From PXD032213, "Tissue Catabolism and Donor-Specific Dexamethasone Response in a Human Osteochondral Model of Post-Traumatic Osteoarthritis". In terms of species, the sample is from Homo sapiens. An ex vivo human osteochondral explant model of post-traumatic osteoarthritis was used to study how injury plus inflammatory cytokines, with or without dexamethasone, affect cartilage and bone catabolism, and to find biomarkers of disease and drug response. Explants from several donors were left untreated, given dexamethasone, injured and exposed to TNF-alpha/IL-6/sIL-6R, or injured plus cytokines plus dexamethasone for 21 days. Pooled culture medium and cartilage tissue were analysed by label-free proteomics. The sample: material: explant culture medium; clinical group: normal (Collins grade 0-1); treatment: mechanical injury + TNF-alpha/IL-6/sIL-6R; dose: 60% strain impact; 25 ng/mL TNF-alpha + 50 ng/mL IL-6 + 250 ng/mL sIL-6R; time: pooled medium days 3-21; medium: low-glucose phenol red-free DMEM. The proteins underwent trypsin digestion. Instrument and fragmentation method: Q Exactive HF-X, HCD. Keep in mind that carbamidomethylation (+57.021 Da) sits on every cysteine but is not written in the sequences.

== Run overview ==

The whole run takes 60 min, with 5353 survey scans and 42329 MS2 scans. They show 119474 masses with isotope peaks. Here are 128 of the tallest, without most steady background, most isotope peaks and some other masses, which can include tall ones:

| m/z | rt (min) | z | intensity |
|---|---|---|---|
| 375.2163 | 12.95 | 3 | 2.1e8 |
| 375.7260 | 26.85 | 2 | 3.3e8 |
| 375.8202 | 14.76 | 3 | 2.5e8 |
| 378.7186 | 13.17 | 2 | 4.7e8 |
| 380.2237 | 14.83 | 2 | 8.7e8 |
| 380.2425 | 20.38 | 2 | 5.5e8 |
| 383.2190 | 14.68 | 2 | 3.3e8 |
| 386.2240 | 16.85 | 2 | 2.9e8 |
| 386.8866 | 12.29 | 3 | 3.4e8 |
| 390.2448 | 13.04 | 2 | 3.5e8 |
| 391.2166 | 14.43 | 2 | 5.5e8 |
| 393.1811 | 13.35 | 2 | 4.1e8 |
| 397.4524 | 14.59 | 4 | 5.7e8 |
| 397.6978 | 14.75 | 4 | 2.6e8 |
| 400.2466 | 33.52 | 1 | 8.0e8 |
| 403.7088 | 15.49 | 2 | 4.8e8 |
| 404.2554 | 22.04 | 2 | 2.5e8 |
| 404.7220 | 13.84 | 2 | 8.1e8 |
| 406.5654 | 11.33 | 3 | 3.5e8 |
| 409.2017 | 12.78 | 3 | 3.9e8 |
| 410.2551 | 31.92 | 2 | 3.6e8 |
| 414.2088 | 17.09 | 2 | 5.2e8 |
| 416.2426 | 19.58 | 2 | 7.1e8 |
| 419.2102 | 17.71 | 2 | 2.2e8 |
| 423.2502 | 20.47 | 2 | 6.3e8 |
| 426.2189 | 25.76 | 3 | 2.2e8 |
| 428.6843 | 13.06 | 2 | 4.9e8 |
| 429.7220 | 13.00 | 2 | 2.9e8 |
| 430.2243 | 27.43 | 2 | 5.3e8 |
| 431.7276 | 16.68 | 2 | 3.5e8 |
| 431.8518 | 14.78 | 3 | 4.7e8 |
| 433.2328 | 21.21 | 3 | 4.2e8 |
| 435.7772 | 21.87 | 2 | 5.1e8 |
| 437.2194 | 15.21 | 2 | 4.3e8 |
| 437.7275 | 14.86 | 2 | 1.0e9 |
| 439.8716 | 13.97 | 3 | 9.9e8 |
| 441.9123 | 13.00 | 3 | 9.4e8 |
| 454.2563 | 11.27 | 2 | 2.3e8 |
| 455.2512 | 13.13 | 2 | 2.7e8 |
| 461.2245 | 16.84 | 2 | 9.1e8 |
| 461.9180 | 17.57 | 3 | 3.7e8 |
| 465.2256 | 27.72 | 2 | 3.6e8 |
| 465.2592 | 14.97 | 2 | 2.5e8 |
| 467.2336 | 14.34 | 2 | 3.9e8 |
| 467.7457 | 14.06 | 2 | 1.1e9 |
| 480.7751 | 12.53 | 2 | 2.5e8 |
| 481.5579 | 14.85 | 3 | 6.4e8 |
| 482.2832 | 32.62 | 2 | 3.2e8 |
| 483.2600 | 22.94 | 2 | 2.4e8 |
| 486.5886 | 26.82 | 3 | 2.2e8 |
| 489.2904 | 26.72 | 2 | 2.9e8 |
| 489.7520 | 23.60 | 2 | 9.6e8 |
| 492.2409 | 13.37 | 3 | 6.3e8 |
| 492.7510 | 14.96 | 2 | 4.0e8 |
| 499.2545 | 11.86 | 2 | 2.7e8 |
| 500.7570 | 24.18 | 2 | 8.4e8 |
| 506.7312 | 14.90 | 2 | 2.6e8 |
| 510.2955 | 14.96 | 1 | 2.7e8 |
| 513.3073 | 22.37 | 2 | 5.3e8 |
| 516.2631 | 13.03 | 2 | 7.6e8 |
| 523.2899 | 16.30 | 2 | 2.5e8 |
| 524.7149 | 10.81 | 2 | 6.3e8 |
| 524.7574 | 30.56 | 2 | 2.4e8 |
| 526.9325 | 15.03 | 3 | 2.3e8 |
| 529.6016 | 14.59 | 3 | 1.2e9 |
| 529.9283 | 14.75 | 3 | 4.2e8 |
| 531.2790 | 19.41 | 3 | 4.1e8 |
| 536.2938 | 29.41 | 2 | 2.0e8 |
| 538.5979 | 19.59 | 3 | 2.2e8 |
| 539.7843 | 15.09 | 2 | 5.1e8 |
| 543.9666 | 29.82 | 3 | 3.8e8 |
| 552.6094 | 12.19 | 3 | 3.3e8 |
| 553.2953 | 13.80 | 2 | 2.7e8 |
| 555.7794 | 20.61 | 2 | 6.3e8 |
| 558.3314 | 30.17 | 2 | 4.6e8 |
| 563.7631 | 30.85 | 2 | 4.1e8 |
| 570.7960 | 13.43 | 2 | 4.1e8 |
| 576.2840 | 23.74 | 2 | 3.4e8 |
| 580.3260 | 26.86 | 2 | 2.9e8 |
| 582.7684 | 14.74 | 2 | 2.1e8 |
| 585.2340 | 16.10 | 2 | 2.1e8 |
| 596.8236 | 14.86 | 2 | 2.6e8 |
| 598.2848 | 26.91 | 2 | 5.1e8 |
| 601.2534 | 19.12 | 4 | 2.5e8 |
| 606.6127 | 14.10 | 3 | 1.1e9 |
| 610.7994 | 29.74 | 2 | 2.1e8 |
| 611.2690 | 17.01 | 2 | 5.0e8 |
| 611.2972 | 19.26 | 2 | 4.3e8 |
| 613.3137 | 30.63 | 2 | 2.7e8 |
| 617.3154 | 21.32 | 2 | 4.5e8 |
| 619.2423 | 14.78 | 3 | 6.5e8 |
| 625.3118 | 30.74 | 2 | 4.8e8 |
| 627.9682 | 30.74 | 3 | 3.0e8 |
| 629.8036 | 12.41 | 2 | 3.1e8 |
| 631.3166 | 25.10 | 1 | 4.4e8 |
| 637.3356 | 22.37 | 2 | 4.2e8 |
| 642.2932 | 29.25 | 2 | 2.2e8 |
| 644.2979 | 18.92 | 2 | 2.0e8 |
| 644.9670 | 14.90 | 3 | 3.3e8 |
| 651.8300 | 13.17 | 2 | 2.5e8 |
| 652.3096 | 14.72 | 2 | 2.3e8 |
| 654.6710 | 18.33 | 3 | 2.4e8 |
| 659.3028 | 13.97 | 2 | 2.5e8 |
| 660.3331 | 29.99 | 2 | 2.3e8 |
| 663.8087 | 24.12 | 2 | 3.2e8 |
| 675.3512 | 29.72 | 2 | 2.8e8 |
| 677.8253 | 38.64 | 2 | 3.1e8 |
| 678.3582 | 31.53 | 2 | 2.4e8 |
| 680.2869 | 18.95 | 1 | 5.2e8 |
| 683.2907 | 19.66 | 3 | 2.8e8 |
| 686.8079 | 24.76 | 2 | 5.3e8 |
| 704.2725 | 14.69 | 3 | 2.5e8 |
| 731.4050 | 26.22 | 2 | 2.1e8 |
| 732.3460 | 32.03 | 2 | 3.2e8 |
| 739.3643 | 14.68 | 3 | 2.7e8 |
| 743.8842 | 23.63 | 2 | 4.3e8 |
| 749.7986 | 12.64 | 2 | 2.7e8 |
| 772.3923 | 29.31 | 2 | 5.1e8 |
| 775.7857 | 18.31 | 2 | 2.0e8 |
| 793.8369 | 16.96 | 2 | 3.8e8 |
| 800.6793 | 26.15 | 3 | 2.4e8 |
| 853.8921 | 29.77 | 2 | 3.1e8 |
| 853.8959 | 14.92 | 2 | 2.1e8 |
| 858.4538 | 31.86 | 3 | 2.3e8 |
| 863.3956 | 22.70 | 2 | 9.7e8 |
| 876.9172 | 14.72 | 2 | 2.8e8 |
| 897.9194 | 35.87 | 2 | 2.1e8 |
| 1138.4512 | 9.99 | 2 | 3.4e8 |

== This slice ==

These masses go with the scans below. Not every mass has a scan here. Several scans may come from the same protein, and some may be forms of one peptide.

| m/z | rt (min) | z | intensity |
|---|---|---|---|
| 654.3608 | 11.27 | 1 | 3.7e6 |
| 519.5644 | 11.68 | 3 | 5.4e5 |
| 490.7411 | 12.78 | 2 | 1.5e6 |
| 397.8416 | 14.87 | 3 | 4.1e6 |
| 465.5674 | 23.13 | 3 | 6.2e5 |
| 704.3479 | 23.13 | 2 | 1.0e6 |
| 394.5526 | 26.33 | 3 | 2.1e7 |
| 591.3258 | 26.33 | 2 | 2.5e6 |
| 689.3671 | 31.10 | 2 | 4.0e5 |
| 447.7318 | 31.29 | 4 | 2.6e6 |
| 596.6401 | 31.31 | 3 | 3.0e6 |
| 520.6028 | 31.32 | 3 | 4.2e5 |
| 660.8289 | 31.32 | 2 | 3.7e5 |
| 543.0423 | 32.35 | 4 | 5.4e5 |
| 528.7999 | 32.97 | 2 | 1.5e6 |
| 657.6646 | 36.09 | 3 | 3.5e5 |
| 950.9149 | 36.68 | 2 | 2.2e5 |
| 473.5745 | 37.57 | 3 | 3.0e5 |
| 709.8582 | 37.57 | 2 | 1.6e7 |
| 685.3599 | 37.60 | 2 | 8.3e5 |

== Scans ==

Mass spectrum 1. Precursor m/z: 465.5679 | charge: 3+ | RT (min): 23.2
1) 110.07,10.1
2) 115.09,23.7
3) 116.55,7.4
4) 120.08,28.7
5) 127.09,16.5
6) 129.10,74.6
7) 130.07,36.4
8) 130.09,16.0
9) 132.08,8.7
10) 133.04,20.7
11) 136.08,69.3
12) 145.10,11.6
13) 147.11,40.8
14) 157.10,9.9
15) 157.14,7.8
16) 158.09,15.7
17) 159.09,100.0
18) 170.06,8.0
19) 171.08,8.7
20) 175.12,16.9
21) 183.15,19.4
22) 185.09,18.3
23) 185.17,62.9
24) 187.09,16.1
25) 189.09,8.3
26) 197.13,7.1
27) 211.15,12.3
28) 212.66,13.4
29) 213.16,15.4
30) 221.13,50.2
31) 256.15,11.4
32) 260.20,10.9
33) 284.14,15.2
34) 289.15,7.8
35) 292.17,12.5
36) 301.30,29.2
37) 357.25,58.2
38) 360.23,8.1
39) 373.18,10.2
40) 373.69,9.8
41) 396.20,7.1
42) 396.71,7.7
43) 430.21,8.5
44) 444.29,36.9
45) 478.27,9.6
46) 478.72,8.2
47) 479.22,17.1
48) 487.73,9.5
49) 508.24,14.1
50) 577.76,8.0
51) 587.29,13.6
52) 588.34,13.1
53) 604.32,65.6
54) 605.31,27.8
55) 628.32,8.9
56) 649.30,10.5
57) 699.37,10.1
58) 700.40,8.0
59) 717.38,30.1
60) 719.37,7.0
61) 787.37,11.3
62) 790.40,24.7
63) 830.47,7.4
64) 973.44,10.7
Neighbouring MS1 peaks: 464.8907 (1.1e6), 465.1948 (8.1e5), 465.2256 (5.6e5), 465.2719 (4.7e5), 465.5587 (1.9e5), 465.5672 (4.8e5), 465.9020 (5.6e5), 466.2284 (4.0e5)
Fragment ions:
* 147.11 = y1 +K
* 260.20 = y2 +I
* 357.25 = y3 +P
* 444.29 = y4 +S
* 604.32 = y5 +C
* 790.40 = y6 +W
* 292.17 = b2 +YK
* 508.24 = b4 +DT
* 396.20 = b6++ +PW
* 129.10 = y1-H2O
* 130.09 = y1-NH3
* 587.29 = b5-H2O
* 133.04 = C(cam) immonium
* 136.08 = Y immonium
* 159.09 = W immonium
What it could be: {"YKDTPWCSPIK": "99%"}

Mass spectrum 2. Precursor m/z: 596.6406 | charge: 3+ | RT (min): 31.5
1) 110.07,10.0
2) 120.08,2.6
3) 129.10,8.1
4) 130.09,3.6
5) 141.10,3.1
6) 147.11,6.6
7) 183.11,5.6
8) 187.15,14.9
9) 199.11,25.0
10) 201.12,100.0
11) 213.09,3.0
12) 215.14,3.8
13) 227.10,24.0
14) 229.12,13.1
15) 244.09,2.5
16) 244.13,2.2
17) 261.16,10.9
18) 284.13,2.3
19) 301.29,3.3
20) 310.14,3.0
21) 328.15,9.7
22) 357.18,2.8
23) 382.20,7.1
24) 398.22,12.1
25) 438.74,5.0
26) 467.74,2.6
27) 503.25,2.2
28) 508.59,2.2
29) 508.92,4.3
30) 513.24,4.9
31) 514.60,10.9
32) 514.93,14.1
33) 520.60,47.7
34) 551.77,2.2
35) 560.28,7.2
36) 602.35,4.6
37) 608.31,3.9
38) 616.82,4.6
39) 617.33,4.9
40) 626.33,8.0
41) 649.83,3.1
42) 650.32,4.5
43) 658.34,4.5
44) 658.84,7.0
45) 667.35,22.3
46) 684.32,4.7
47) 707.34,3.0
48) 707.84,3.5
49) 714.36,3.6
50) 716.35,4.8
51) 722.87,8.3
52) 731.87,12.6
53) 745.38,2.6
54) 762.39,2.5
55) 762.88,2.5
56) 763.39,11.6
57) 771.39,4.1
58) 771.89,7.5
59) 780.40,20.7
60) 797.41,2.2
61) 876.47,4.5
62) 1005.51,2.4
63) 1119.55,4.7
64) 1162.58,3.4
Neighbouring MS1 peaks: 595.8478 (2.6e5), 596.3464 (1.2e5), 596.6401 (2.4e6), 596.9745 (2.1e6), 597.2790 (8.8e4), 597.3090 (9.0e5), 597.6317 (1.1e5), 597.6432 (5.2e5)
Fragment ions:
* 147.11 = y1 +K
* 261.16 = y2 +N
* 398.22 = y3 +H
* 513.24 = y4 +D
* 626.33 = y5 +L
* 763.39 = y6 +H
* 382.20 = y6++
* 876.47 = y7 +L
* 438.74 = y7++
* 1005.51 = y8 +E
* 503.25 = y8++
* 1119.55 = y9 +N
* 560.28 = y9++
* 616.82 = y10++ +L
* 667.35 = y11++ +T
* 731.87 = y12++ +E
* 780.40 = y13++ +P
* 520.60 = y13+++
* 229.12 = b2 +DL
* 1162.58 = b10
* 129.10 = y1-H2O
* 130.09 = y1-NH3
* 244.13 = y2-NH3
* 608.31 = y5-H2O
* 745.38 = y6-H2O
* 551.77 = y9-NH3++
* 658.34 = y11-H2O++
* 658.84 = y11-NH3++
* 722.87 = y12-H2O++
* 771.39 = y13-H2O++
* 771.89 = y13-NH3++
* 201.12 = a2
* 187.15 = internal TL-CO
* 199.11 = internal PE-CO
* 215.14 = internal TL
* 227.10 = internal PE
* 244.09 = internal NE
* 310.14 = internal PET-H2O
* 328.15 = internal PET
* 357.18 = internal LNE
* 684.32 = internal PETLNE
* 110.07 = H immonium
* 617.33 = y10++ isotope
What it could be: {"DLPETLNELHLDHNK": "99%"}

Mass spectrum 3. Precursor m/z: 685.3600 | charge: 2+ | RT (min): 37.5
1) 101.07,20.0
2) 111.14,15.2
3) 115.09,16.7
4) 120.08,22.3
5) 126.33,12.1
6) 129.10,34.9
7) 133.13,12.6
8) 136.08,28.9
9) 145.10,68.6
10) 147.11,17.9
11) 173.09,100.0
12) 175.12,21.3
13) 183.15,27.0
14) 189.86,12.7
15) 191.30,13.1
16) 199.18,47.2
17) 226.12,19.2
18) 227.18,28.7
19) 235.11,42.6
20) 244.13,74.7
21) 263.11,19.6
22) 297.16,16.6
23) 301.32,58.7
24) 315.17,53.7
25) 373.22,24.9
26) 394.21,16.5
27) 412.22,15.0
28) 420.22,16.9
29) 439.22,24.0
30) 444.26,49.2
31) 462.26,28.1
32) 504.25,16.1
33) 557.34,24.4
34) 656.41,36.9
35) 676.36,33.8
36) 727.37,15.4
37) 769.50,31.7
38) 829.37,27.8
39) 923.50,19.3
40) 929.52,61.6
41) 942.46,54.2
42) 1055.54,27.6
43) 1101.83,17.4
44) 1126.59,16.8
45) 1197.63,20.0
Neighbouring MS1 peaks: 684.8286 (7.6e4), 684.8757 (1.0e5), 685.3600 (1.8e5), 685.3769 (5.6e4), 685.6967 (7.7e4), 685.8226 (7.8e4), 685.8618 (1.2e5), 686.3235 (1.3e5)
Fragment ions:
* 147.11 = y1 +K
* 439.22 = y3 +YE
* 829.37 = y6 +DQF
* 942.46 = y7 +L
* 1055.54 = y8 +L
* 1126.59 = y9 +A
* 1197.63 = y10 +A
* 173.09 = b2 +TA
* 244.13 = b3 +A
* 315.17 = b4 +A
* 129.10 = y1-H2O
* 226.12 = b3-H2O
* 297.16 = b4-H2O
* 145.10 = a2
* 676.36 = precursor-H2O++
* 199.18 = internal LL-CO
* 227.18 = internal LL
* 504.25 = internal LDQF
* 101.07 = Q immonium
* 120.08 = F immonium
* 136.08 = Y immonium
What it could be: {"TAAALLDQFYEK": "99%"}

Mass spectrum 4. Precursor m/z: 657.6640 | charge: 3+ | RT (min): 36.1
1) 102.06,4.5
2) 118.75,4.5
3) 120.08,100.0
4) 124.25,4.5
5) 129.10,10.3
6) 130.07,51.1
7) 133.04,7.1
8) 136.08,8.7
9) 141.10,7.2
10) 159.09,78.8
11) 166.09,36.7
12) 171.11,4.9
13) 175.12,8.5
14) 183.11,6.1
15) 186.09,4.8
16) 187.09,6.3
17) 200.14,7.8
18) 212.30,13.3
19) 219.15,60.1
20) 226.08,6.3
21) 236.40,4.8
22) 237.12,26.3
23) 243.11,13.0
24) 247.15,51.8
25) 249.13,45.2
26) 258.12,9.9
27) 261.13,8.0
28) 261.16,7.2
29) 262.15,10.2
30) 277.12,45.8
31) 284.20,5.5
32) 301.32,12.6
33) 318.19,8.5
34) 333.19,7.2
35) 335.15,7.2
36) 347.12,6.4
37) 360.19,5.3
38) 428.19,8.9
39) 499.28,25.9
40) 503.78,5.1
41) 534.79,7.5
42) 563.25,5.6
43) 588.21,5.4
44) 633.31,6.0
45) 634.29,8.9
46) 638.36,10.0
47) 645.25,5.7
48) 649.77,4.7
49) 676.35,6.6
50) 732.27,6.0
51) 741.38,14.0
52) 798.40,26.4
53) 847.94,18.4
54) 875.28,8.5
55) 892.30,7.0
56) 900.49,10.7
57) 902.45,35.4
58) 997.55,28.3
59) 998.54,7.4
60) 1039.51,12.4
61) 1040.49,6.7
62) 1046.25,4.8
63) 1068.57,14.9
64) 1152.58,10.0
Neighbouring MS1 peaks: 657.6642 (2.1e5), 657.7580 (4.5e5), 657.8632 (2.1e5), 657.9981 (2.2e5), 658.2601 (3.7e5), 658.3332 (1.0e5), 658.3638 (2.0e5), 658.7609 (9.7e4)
Fragment ions:
* 175.12 = y1 +R
* 335.15 = y2 +C
* 676.35 = y5 +IVE
* 902.45 = y7 +PE
* 1039.51 = y8 +H
* 741.38 = y12++
* 798.40 = y13++ +N
* 847.94 = y14++ +V
* 277.12 = b2 +FE
* 249.13 = a2
* 102.06 = E immonium
* 120.08 = F immonium
* 133.04 = C(cam) immonium
What it could be: {"FEVNN(deam)TILHPEIVECR": "90%"}

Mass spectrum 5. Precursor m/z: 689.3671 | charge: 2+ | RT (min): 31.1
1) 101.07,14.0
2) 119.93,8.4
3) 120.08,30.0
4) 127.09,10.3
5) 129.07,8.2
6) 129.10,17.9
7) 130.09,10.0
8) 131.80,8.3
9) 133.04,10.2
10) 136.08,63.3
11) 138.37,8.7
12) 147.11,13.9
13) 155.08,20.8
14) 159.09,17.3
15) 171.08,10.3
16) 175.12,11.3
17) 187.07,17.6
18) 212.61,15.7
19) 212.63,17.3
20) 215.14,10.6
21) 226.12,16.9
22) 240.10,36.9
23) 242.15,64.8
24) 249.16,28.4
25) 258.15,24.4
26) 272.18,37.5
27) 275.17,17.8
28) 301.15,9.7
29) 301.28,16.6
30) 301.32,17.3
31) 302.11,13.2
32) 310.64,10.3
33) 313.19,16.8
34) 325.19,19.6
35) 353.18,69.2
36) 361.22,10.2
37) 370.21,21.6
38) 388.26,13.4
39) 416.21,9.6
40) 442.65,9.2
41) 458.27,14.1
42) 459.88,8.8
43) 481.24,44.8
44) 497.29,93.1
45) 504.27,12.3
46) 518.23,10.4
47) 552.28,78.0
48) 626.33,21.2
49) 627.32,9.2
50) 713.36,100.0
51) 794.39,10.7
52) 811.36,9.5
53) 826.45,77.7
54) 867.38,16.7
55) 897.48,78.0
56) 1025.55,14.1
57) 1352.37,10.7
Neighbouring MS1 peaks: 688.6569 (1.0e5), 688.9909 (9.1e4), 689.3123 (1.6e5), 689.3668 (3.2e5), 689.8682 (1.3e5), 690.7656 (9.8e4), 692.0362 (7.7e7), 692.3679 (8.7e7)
Fragment ions:
* 175.12 = y1 +R
* 272.18 = y2 +P
* 497.29 = y4 +PQ
* 626.33 = y5 +E
* 713.36 = y6 +S
* 826.45 = y7 +L
* 897.48 = y8 +A
* 1025.55 = y9 +Q
* 240.10 = b2 +(pyro)-QQ
* 353.18 = b3 +L
* 481.24 = b4 +Q
* 552.28 = b5 +A
* 504.27 = y9-H2O++
* 325.19 = a3
* 226.12 = internal PQ
* 242.15 = internal QL
* 313.19 = internal LQA
* 370.21 = internal QLQ
* 101.07 = Q immonium
What it could be: {"(pyro)-QQLQALSEPQPR": "99%"}

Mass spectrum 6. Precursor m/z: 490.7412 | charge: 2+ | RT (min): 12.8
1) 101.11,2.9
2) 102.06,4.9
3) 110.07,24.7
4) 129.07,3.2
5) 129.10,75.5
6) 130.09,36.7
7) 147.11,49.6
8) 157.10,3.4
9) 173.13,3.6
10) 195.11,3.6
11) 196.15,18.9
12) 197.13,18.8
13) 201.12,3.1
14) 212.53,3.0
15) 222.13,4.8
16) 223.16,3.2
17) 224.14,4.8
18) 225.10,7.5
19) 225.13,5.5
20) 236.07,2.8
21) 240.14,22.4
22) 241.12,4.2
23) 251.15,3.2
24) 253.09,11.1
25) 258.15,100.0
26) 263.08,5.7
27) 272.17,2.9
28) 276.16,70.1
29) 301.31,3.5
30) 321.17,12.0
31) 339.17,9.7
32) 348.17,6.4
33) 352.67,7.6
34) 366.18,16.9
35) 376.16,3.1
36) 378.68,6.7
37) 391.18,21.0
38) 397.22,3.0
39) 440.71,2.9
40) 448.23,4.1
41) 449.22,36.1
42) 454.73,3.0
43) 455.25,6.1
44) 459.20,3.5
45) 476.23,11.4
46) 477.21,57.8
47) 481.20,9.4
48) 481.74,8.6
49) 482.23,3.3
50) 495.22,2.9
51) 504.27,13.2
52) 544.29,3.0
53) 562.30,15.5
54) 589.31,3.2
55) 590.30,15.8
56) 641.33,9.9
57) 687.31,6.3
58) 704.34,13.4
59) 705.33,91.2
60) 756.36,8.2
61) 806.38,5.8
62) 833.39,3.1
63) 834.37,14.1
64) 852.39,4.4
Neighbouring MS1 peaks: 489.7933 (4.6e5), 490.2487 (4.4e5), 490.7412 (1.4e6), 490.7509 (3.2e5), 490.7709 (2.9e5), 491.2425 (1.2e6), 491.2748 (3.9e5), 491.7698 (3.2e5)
Fragment ions:
* 147.11 = y1 +K
* 276.16 = y2 +E
* 852.39 = y7
* 258.15 = b2 +KE
* 705.33 = b6
* 834.37 = b7 +E
* 129.10 = y1-H2O
* 130.09 = y1-NH3
* 590.30 = y5-H2O
* 240.14 = b2-H2O
* 241.12 = b2-NH3
* 687.31 = b6-H2O
* 101.11 = a1
* 806.38 = a7
* 481.74 = precursor-H2O++
* 482.23 = precursor-NH3++
* 102.06 = E immonium
What it could be: {"KEDFGQEK": "50%"}

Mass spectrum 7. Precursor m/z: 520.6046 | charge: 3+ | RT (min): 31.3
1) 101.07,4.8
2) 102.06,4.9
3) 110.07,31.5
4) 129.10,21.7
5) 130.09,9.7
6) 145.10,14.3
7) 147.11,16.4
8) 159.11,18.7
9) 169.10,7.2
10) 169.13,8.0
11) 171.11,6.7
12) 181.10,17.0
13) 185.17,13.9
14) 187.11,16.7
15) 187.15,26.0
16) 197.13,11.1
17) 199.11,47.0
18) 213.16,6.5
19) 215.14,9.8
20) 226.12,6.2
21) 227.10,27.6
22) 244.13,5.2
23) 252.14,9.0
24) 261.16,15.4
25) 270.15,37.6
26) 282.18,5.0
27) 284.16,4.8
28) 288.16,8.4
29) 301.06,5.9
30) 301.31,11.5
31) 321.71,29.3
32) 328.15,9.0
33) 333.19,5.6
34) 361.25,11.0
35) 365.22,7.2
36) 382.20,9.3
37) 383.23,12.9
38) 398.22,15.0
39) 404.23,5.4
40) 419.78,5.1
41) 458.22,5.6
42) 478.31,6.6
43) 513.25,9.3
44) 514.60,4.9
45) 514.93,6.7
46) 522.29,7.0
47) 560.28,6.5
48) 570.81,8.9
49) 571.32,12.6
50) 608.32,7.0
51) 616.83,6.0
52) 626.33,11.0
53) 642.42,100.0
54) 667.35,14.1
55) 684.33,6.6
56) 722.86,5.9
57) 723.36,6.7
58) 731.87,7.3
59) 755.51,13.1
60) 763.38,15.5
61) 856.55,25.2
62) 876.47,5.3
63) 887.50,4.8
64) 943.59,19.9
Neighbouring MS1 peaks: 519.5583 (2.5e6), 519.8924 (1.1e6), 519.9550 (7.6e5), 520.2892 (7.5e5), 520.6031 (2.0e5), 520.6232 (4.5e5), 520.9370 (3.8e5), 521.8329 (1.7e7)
Compared with scan 2, the neutral mass is about 228.11 Da lighter. The two peak together, so the shorter may have broken off the longer in the ion source. The peaks in common include scan 2's y5, y6, y6++, y7, y9++, y10++, y11++ and y12++.
Fragment ions:
* 147.11 = y1 +K
* 261.16 = y2 +N
* 398.22 = y3 +H
* 513.25 = y4 +D
* 626.33 = y5 +L
* 763.38 = y6 +H
* 382.20 = y6++
* 876.47 = y7 +L
* 560.28 = y9++ +NE
* 616.83 = y10++ +L
* 667.35 = y11++ +T
* 731.87 = y12++ +E
* 227.10 = b2 +PE
* 328.15 = b3 +T
* 684.33 = b6 +LNE
* 129.10 = y1-H2O
* 130.09 = y1-NH3
* 244.13 = y2-NH3
* 608.32 = y5-H2O
* 722.86 = y12-H2O++
* 723.36 = y12-NH3++
* 199.11 = a2
* 514.60 = precursor-H2O+++
* 514.93 = precursor-NH3+++
* 458.22 = internal ETLN
* 102.06 = E immonium
* 110.07 = H immonium
What it could be: {"PETLNELHLDHNK": "99%"}

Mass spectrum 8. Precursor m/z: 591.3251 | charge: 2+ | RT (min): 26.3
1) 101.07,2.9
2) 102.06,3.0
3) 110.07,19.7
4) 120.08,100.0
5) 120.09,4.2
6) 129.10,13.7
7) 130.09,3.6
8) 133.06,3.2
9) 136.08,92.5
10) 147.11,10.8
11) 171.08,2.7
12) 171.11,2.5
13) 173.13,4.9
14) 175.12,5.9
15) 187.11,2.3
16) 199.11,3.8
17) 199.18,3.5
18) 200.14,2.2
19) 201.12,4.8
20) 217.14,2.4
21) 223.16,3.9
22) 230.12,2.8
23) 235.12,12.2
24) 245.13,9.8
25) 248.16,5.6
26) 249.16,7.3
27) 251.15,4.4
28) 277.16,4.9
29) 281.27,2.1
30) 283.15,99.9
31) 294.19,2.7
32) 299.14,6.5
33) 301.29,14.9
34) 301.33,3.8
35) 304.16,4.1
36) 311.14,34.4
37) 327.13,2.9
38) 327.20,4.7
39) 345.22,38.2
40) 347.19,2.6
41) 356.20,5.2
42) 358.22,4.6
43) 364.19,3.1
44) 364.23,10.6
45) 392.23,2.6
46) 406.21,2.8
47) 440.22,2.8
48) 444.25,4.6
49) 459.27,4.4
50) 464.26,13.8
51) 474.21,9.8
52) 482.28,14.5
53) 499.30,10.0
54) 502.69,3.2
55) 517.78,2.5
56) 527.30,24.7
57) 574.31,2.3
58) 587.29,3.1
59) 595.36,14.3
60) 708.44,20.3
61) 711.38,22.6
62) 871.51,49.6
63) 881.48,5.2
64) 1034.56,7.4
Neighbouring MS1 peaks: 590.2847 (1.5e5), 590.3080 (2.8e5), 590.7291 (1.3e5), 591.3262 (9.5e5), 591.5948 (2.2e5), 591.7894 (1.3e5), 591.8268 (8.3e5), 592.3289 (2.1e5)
Fragment ions:
* 147.11 = y1 +K
* 248.16 = y2 +T
* 345.22 = y3 +P
* 482.28 = y4 +H
* 595.36 = y5 +I
* 708.44 = y6 +L
* 871.51 = y7 +Y
* 1034.56 = y8 +Y
* 517.78 = y8++
* 311.14 = b2 +FY
* 474.21 = b3 +Y
* 587.29 = b4 +L
* 129.10 = y1-H2O
* 130.09 = y1-NH3
* 327.20 = y3-H2O
* 464.26 = y4-H2O
* 283.15 = a2
* 171.11 = internal PT-CO
* 199.11 = internal PT
* 223.16 = internal IH-CO
* 235.12 = internal HP
* 249.16 = internal YL-CO
* 251.15 = internal IH
* 277.16 = internal YL
* 299.14 = internal YY-CO
* 327.13 = internal YY
* 364.23 = internal LIH
* 440.22 = internal YYL
* 527.30 = internal YLIH
* 110.07 = H immonium
* 120.08 = F immonium
* 136.08 = Y immonium
What it could be: {"FYYLIHPTK": "99%"}

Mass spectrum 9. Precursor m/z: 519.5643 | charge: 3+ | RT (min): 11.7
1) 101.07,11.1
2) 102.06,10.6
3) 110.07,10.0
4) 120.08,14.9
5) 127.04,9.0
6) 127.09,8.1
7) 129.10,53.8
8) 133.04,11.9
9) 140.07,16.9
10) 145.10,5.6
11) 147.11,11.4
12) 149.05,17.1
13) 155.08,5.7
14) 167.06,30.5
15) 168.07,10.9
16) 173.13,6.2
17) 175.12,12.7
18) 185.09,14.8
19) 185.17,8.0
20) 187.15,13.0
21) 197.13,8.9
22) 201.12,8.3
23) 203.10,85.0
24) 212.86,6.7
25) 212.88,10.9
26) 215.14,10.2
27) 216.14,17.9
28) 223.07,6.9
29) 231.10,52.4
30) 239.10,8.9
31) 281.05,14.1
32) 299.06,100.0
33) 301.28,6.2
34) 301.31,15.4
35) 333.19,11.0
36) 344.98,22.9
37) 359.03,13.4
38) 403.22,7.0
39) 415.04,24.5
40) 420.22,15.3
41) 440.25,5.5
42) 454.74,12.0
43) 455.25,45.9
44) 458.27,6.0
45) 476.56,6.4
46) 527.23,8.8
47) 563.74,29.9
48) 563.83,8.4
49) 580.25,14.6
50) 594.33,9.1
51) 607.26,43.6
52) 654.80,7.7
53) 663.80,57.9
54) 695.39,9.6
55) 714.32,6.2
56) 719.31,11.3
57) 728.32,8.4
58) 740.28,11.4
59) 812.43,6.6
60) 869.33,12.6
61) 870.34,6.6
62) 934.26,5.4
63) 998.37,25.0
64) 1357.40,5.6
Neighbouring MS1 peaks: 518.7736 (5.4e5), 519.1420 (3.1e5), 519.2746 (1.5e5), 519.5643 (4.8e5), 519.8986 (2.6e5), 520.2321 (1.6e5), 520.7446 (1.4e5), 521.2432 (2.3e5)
Fragment ions:
* 175.12 = y1 +R
* 333.19 = y3 +TG
* 420.22 = y4 +S
* 580.25 = y5 +C
* 740.28 = y6 +C
* 869.33 = y7 +E
* 998.37 = y8 +E
* 563.74 = y9++ +K
* 607.26 = y10++ +S
* 663.80 = y11++ +L
* 728.32 = y12++ +E
* 231.10 = b2 +TE
* 654.80 = y11-H2O++
* 719.31 = y12-H2O++
* 203.10 = a2
* 102.06 = E immonium
* 133.04 = C(cam) immonium
What it could be: {"TELSKEECCSTGR": "99%"}

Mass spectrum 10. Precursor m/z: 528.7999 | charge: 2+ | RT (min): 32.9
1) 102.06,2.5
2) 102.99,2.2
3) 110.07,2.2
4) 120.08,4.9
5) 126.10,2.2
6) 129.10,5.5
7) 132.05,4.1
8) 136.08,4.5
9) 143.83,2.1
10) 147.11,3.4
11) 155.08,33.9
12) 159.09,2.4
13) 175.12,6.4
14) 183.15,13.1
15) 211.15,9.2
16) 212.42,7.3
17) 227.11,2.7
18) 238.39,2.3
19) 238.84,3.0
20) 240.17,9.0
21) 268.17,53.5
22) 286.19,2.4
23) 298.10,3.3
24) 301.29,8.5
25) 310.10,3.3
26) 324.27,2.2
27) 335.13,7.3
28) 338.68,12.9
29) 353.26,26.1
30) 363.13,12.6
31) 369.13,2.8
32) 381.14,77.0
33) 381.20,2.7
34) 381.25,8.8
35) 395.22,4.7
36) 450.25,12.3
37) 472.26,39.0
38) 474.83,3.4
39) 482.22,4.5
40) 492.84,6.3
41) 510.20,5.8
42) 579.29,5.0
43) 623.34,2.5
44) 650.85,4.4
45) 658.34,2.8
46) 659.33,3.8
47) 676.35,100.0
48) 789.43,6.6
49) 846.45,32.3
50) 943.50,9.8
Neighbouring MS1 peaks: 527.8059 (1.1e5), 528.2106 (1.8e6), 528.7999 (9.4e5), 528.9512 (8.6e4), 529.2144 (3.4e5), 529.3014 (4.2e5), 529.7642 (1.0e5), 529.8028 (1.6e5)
Fragment ions:
* 175.12 = y1 +R
* 450.25 = y4 +GAF
* 579.29 = y5 +E
* 676.35 = y6 +P
* 338.68 = y6++
* 789.43 = y7 +L
* 395.22 = y7++
* 846.45 = y8 +G
* 943.50 = y9 +P
* 472.26 = y9++
* 211.15 = b2 +LP
* 268.17 = b3 +G
* 381.25 = b4 +L
* 658.34 = y6-H2O
* 183.15 = a2
* 240.17 = a3
* 353.26 = a4
* 155.08 = internal PG
* 227.11 = internal PE
* 102.06 = E immonium
* 120.08 = F immonium
What it could be: {"LPGLPEGAFR": "99%"}

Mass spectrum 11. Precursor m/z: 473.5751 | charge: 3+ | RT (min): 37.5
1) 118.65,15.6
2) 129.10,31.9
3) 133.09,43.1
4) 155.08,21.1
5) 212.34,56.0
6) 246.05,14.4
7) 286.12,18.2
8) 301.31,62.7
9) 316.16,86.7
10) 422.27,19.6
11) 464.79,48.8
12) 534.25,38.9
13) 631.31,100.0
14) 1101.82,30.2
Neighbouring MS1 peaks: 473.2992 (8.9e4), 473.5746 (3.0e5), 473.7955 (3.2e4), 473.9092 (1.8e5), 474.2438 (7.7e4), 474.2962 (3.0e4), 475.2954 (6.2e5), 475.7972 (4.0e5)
Fragment ions:
* 534.25 = y5
* 631.31 = y6 +P
* 316.16 = y6++
* 155.08 = b2 +GP
* 286.12 = b3 +M
* 129.10 = y1-H2O
What it could be: {"GPMFELLPGESNK": "90%"}

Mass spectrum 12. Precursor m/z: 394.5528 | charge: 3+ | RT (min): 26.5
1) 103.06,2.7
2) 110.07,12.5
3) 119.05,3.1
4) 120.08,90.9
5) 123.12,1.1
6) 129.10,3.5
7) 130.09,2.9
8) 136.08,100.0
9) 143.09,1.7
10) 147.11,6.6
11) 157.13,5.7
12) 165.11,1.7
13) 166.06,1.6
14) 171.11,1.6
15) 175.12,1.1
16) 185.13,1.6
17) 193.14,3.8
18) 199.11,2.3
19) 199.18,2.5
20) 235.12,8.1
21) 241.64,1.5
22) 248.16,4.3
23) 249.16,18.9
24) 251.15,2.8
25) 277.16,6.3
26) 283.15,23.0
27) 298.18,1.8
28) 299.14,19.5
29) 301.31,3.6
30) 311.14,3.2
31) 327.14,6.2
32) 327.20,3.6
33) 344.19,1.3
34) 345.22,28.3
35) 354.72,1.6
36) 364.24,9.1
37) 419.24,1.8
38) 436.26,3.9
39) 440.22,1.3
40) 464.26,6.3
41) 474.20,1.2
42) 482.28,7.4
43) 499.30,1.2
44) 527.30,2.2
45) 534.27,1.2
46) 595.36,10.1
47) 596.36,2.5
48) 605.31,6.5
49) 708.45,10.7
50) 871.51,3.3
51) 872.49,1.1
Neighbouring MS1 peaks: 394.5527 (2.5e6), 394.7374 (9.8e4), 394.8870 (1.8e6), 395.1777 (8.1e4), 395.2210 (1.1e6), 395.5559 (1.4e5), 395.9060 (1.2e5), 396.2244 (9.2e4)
The same neutral mass as scan 8, at another charge and at about the same time. Shared peaks include that scan's b3, y1, y2, y3, y4, y5, y6 and y7.
Fragment ions:
* 147.11 = y1 +K
* 248.16 = y2 +T
* 345.22 = y3 +P
* 482.28 = y4 +H
* 241.64 = y4++
* 595.36 = y5 +I
* 298.18 = y5++
* 708.45 = y6 +L
* 354.72 = y6++
* 871.51 = y7 +Y
* 436.26 = y7++
* 311.14 = b2 +FY
* 474.20 = b3 +Y
* 129.10 = y1-H2O
* 130.09 = y1-NH3
* 327.20 = y3-H2O
* 464.26 = y4-H2O
* 283.15 = a2
* 171.11 = internal PT-CO
* 199.11 = internal PT
* 235.12 = internal HP
* 249.16 = internal YL-CO
* 251.15 = internal IH
* 277.16 = internal YL
* 299.14 = internal YY-CO
* 327.14 = internal YY
* 364.24 = internal LIH
* 440.22 = internal YYL
* 110.07 = H immonium
* 120.08 = F immonium
* 136.08 = Y immonium
What it could be: {"FYYLIHPTK": "99%"}

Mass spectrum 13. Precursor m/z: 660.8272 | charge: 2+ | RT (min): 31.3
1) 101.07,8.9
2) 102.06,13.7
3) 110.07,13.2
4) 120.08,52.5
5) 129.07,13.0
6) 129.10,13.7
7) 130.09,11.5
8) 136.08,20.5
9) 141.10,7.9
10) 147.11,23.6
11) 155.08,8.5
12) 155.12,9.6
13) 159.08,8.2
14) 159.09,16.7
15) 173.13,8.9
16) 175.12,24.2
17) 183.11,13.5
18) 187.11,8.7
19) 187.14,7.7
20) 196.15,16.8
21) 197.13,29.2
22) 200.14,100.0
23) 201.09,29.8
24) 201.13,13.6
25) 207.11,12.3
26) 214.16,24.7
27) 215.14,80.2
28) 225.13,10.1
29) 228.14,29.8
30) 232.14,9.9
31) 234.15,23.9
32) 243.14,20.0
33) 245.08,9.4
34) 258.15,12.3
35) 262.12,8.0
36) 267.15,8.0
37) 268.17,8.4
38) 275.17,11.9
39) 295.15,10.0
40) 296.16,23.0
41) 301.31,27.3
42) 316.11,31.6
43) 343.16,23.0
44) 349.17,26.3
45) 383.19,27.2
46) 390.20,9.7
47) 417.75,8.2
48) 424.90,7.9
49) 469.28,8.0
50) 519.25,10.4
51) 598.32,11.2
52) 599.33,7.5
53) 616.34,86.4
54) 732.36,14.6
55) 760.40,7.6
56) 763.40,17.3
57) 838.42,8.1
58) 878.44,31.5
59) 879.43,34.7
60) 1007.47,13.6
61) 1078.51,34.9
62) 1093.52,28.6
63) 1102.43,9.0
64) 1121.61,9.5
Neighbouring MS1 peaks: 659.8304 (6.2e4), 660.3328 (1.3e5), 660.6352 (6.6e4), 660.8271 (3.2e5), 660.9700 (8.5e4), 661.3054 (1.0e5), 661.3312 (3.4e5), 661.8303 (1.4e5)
Fragment ions:
* 147.11 = y1 +K
* 275.17 = y2 +Q
* 390.20 = y3 +D
* 732.36 = y6 +NVE
* 879.43 = y7 +F
* 1093.52 = y9 +DV
* 228.14 = b2 +NI
* 343.16 = b3 +D
* 129.10 = y1-H2O
* 130.09 = y1-NH3
* 258.15 = y2-NH3
* 200.14 = a2
* 101.07 = Q immonium
* 102.06 = E immonium
* 120.08 = F immonium
What it could be: {"NIDVFNVEDQK": "90%"}

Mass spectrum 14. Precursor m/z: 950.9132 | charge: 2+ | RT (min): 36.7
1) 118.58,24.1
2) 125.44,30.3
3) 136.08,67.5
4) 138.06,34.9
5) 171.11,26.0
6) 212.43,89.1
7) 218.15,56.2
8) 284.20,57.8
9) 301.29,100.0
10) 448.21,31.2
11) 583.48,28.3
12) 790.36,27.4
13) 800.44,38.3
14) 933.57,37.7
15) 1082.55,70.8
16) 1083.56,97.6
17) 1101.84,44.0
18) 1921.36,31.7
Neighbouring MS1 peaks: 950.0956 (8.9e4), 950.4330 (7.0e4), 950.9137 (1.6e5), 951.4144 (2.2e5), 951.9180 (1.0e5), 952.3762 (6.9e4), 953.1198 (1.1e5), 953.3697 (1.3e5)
Fragment ions:
* 218.15 = y2 +AK
* 448.21 = y4 +DD
* 171.11 = b2 +LG
* 284.20 = b3 +I
* 136.08 = Y immonium
What it could be: {"LGIYDADGDGDFDVDDAK": "60%"}

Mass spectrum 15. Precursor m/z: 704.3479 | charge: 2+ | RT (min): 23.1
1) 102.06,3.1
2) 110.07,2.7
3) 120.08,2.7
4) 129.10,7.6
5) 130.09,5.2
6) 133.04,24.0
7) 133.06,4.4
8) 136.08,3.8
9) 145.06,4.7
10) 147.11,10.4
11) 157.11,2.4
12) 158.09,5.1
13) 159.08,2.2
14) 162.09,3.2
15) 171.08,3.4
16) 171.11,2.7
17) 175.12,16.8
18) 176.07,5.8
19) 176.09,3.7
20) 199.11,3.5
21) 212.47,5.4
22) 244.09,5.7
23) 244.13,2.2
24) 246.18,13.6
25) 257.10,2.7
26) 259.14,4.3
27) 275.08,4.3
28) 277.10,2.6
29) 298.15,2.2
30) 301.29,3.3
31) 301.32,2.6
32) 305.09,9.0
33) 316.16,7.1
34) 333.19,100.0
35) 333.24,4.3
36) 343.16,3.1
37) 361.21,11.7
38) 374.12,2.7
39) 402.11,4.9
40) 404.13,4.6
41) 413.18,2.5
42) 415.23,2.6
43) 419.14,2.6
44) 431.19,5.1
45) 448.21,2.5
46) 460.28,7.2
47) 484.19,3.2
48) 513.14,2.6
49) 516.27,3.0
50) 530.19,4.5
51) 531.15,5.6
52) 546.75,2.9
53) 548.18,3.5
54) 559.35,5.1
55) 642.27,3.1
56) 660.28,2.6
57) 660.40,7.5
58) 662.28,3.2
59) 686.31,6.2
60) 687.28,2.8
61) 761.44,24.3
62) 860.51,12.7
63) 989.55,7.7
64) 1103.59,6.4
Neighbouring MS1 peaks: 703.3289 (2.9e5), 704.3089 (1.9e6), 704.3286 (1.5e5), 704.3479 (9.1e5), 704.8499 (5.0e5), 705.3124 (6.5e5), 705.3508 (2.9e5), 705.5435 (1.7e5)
Fragment ions:
* 147.11 = y1 +K
* 246.18 = y2 +V
* 361.21 = y3 +D
* 460.28 = y4 +V
* 559.35 = y5 +V
* 660.40 = y6 +T
* 761.44 = y7 +T
* 860.51 = y8 +V
* 989.55 = y9 +E
* 1103.59 = y10 +N
* 145.06 = b2 +SG
* 305.09 = b3 +C
* 419.14 = b4 +N
* 548.18 = b5 +E
* 129.10 = y1-H2O
* 130.09 = y1-NH3
* 402.11 = b4-NH3
* 531.15 = b5-NH3
* 277.10 = a3
* 343.16 = internal NEV
* 404.13 = internal CNE
* 102.06 = E immonium
* 133.04 = C(cam) immonium
What it could be: {"SGCNEVTTVVDVK": "99%"}

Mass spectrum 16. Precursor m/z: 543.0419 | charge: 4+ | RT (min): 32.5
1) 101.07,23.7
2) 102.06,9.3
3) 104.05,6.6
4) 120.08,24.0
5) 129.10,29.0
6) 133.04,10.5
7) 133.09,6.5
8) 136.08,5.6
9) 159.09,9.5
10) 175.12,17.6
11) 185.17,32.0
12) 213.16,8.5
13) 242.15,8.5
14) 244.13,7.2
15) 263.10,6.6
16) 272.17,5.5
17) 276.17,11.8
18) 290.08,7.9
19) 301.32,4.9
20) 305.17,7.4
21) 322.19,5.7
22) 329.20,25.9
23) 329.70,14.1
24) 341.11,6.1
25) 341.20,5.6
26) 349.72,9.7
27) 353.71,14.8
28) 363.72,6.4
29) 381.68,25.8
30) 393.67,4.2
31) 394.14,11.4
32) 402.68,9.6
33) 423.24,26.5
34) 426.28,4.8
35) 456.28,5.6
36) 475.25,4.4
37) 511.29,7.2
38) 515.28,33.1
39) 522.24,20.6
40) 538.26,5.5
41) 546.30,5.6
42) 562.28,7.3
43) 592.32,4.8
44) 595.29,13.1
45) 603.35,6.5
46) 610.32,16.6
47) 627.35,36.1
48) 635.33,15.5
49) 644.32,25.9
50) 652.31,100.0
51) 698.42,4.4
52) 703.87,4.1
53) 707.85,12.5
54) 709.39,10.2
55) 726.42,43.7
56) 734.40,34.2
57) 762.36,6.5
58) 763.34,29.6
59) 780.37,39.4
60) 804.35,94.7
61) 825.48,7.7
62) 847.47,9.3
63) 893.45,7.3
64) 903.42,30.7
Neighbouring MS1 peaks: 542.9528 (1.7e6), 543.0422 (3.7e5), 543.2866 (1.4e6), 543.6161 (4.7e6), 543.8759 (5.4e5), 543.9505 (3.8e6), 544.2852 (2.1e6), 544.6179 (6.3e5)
Fragment ions: nothing assigned
What it could be: unassigned

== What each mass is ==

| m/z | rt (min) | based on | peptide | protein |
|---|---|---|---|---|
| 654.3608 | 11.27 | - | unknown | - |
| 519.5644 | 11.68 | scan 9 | TELSKEECCSTGR | FST |
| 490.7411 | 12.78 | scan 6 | KEDFGQEK (uncertain) | MAP1B, if the peptide is right |
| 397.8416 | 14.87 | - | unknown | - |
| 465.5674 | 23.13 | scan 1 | YKDTPWCSPIK | SRPX |
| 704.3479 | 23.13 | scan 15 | SGCNEVTTVVDVK | SFRP4 |
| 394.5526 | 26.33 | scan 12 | FYYLIHPTK | HAPLN1 |
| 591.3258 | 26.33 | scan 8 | FYYLIHPTK | HAPLN1 |
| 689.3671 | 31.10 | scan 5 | (pyro)-QQLQALSEPQPR | GOLM1 |
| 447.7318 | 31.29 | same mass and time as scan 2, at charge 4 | DLPETLNELHLDHNK | BGN |
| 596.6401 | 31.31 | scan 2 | DLPETLNELHLDHNK | BGN |
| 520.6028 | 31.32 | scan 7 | PETLNELHLDHNK | BGN |
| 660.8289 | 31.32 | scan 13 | NIDVFNVEDQK | GOLM1 |
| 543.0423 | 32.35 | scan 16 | unknown | - |
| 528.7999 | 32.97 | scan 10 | LPGLPEGAFR | ISLR |
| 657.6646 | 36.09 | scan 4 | FEVNN(deam)TILHPEIVECR | PEPD |
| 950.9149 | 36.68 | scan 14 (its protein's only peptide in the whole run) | LGIYDADGDGDFDVDDAK (uncertain) | ASPH, if the peptide is right (rests on one peptide) |
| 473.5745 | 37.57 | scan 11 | GPMFELLPGESNK | SRGN |
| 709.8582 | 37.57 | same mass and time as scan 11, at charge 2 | GPMFELLPGESNK | SRGN |
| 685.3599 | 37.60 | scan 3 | TAAALLDQFYEK | SRPX |

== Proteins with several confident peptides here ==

- Scans 1 and 3: 2 peptides of Sushi repeat-containing protein SRPX (SRPX, P78539). These scans cover residues 51-61 and 328-339 of its 464 residues.
- Scans 2 and 7: 2 peptides of Biglycan (BGN, P21810). These scans cover residues 226-240 of its 368 residues.
- Scans 5 and 13: 2 peptides of Golgi membrane protein 1 (GOLM1, Q8NBJ4). These scans cover residues 198-209 and 374-384 of its 401 residues.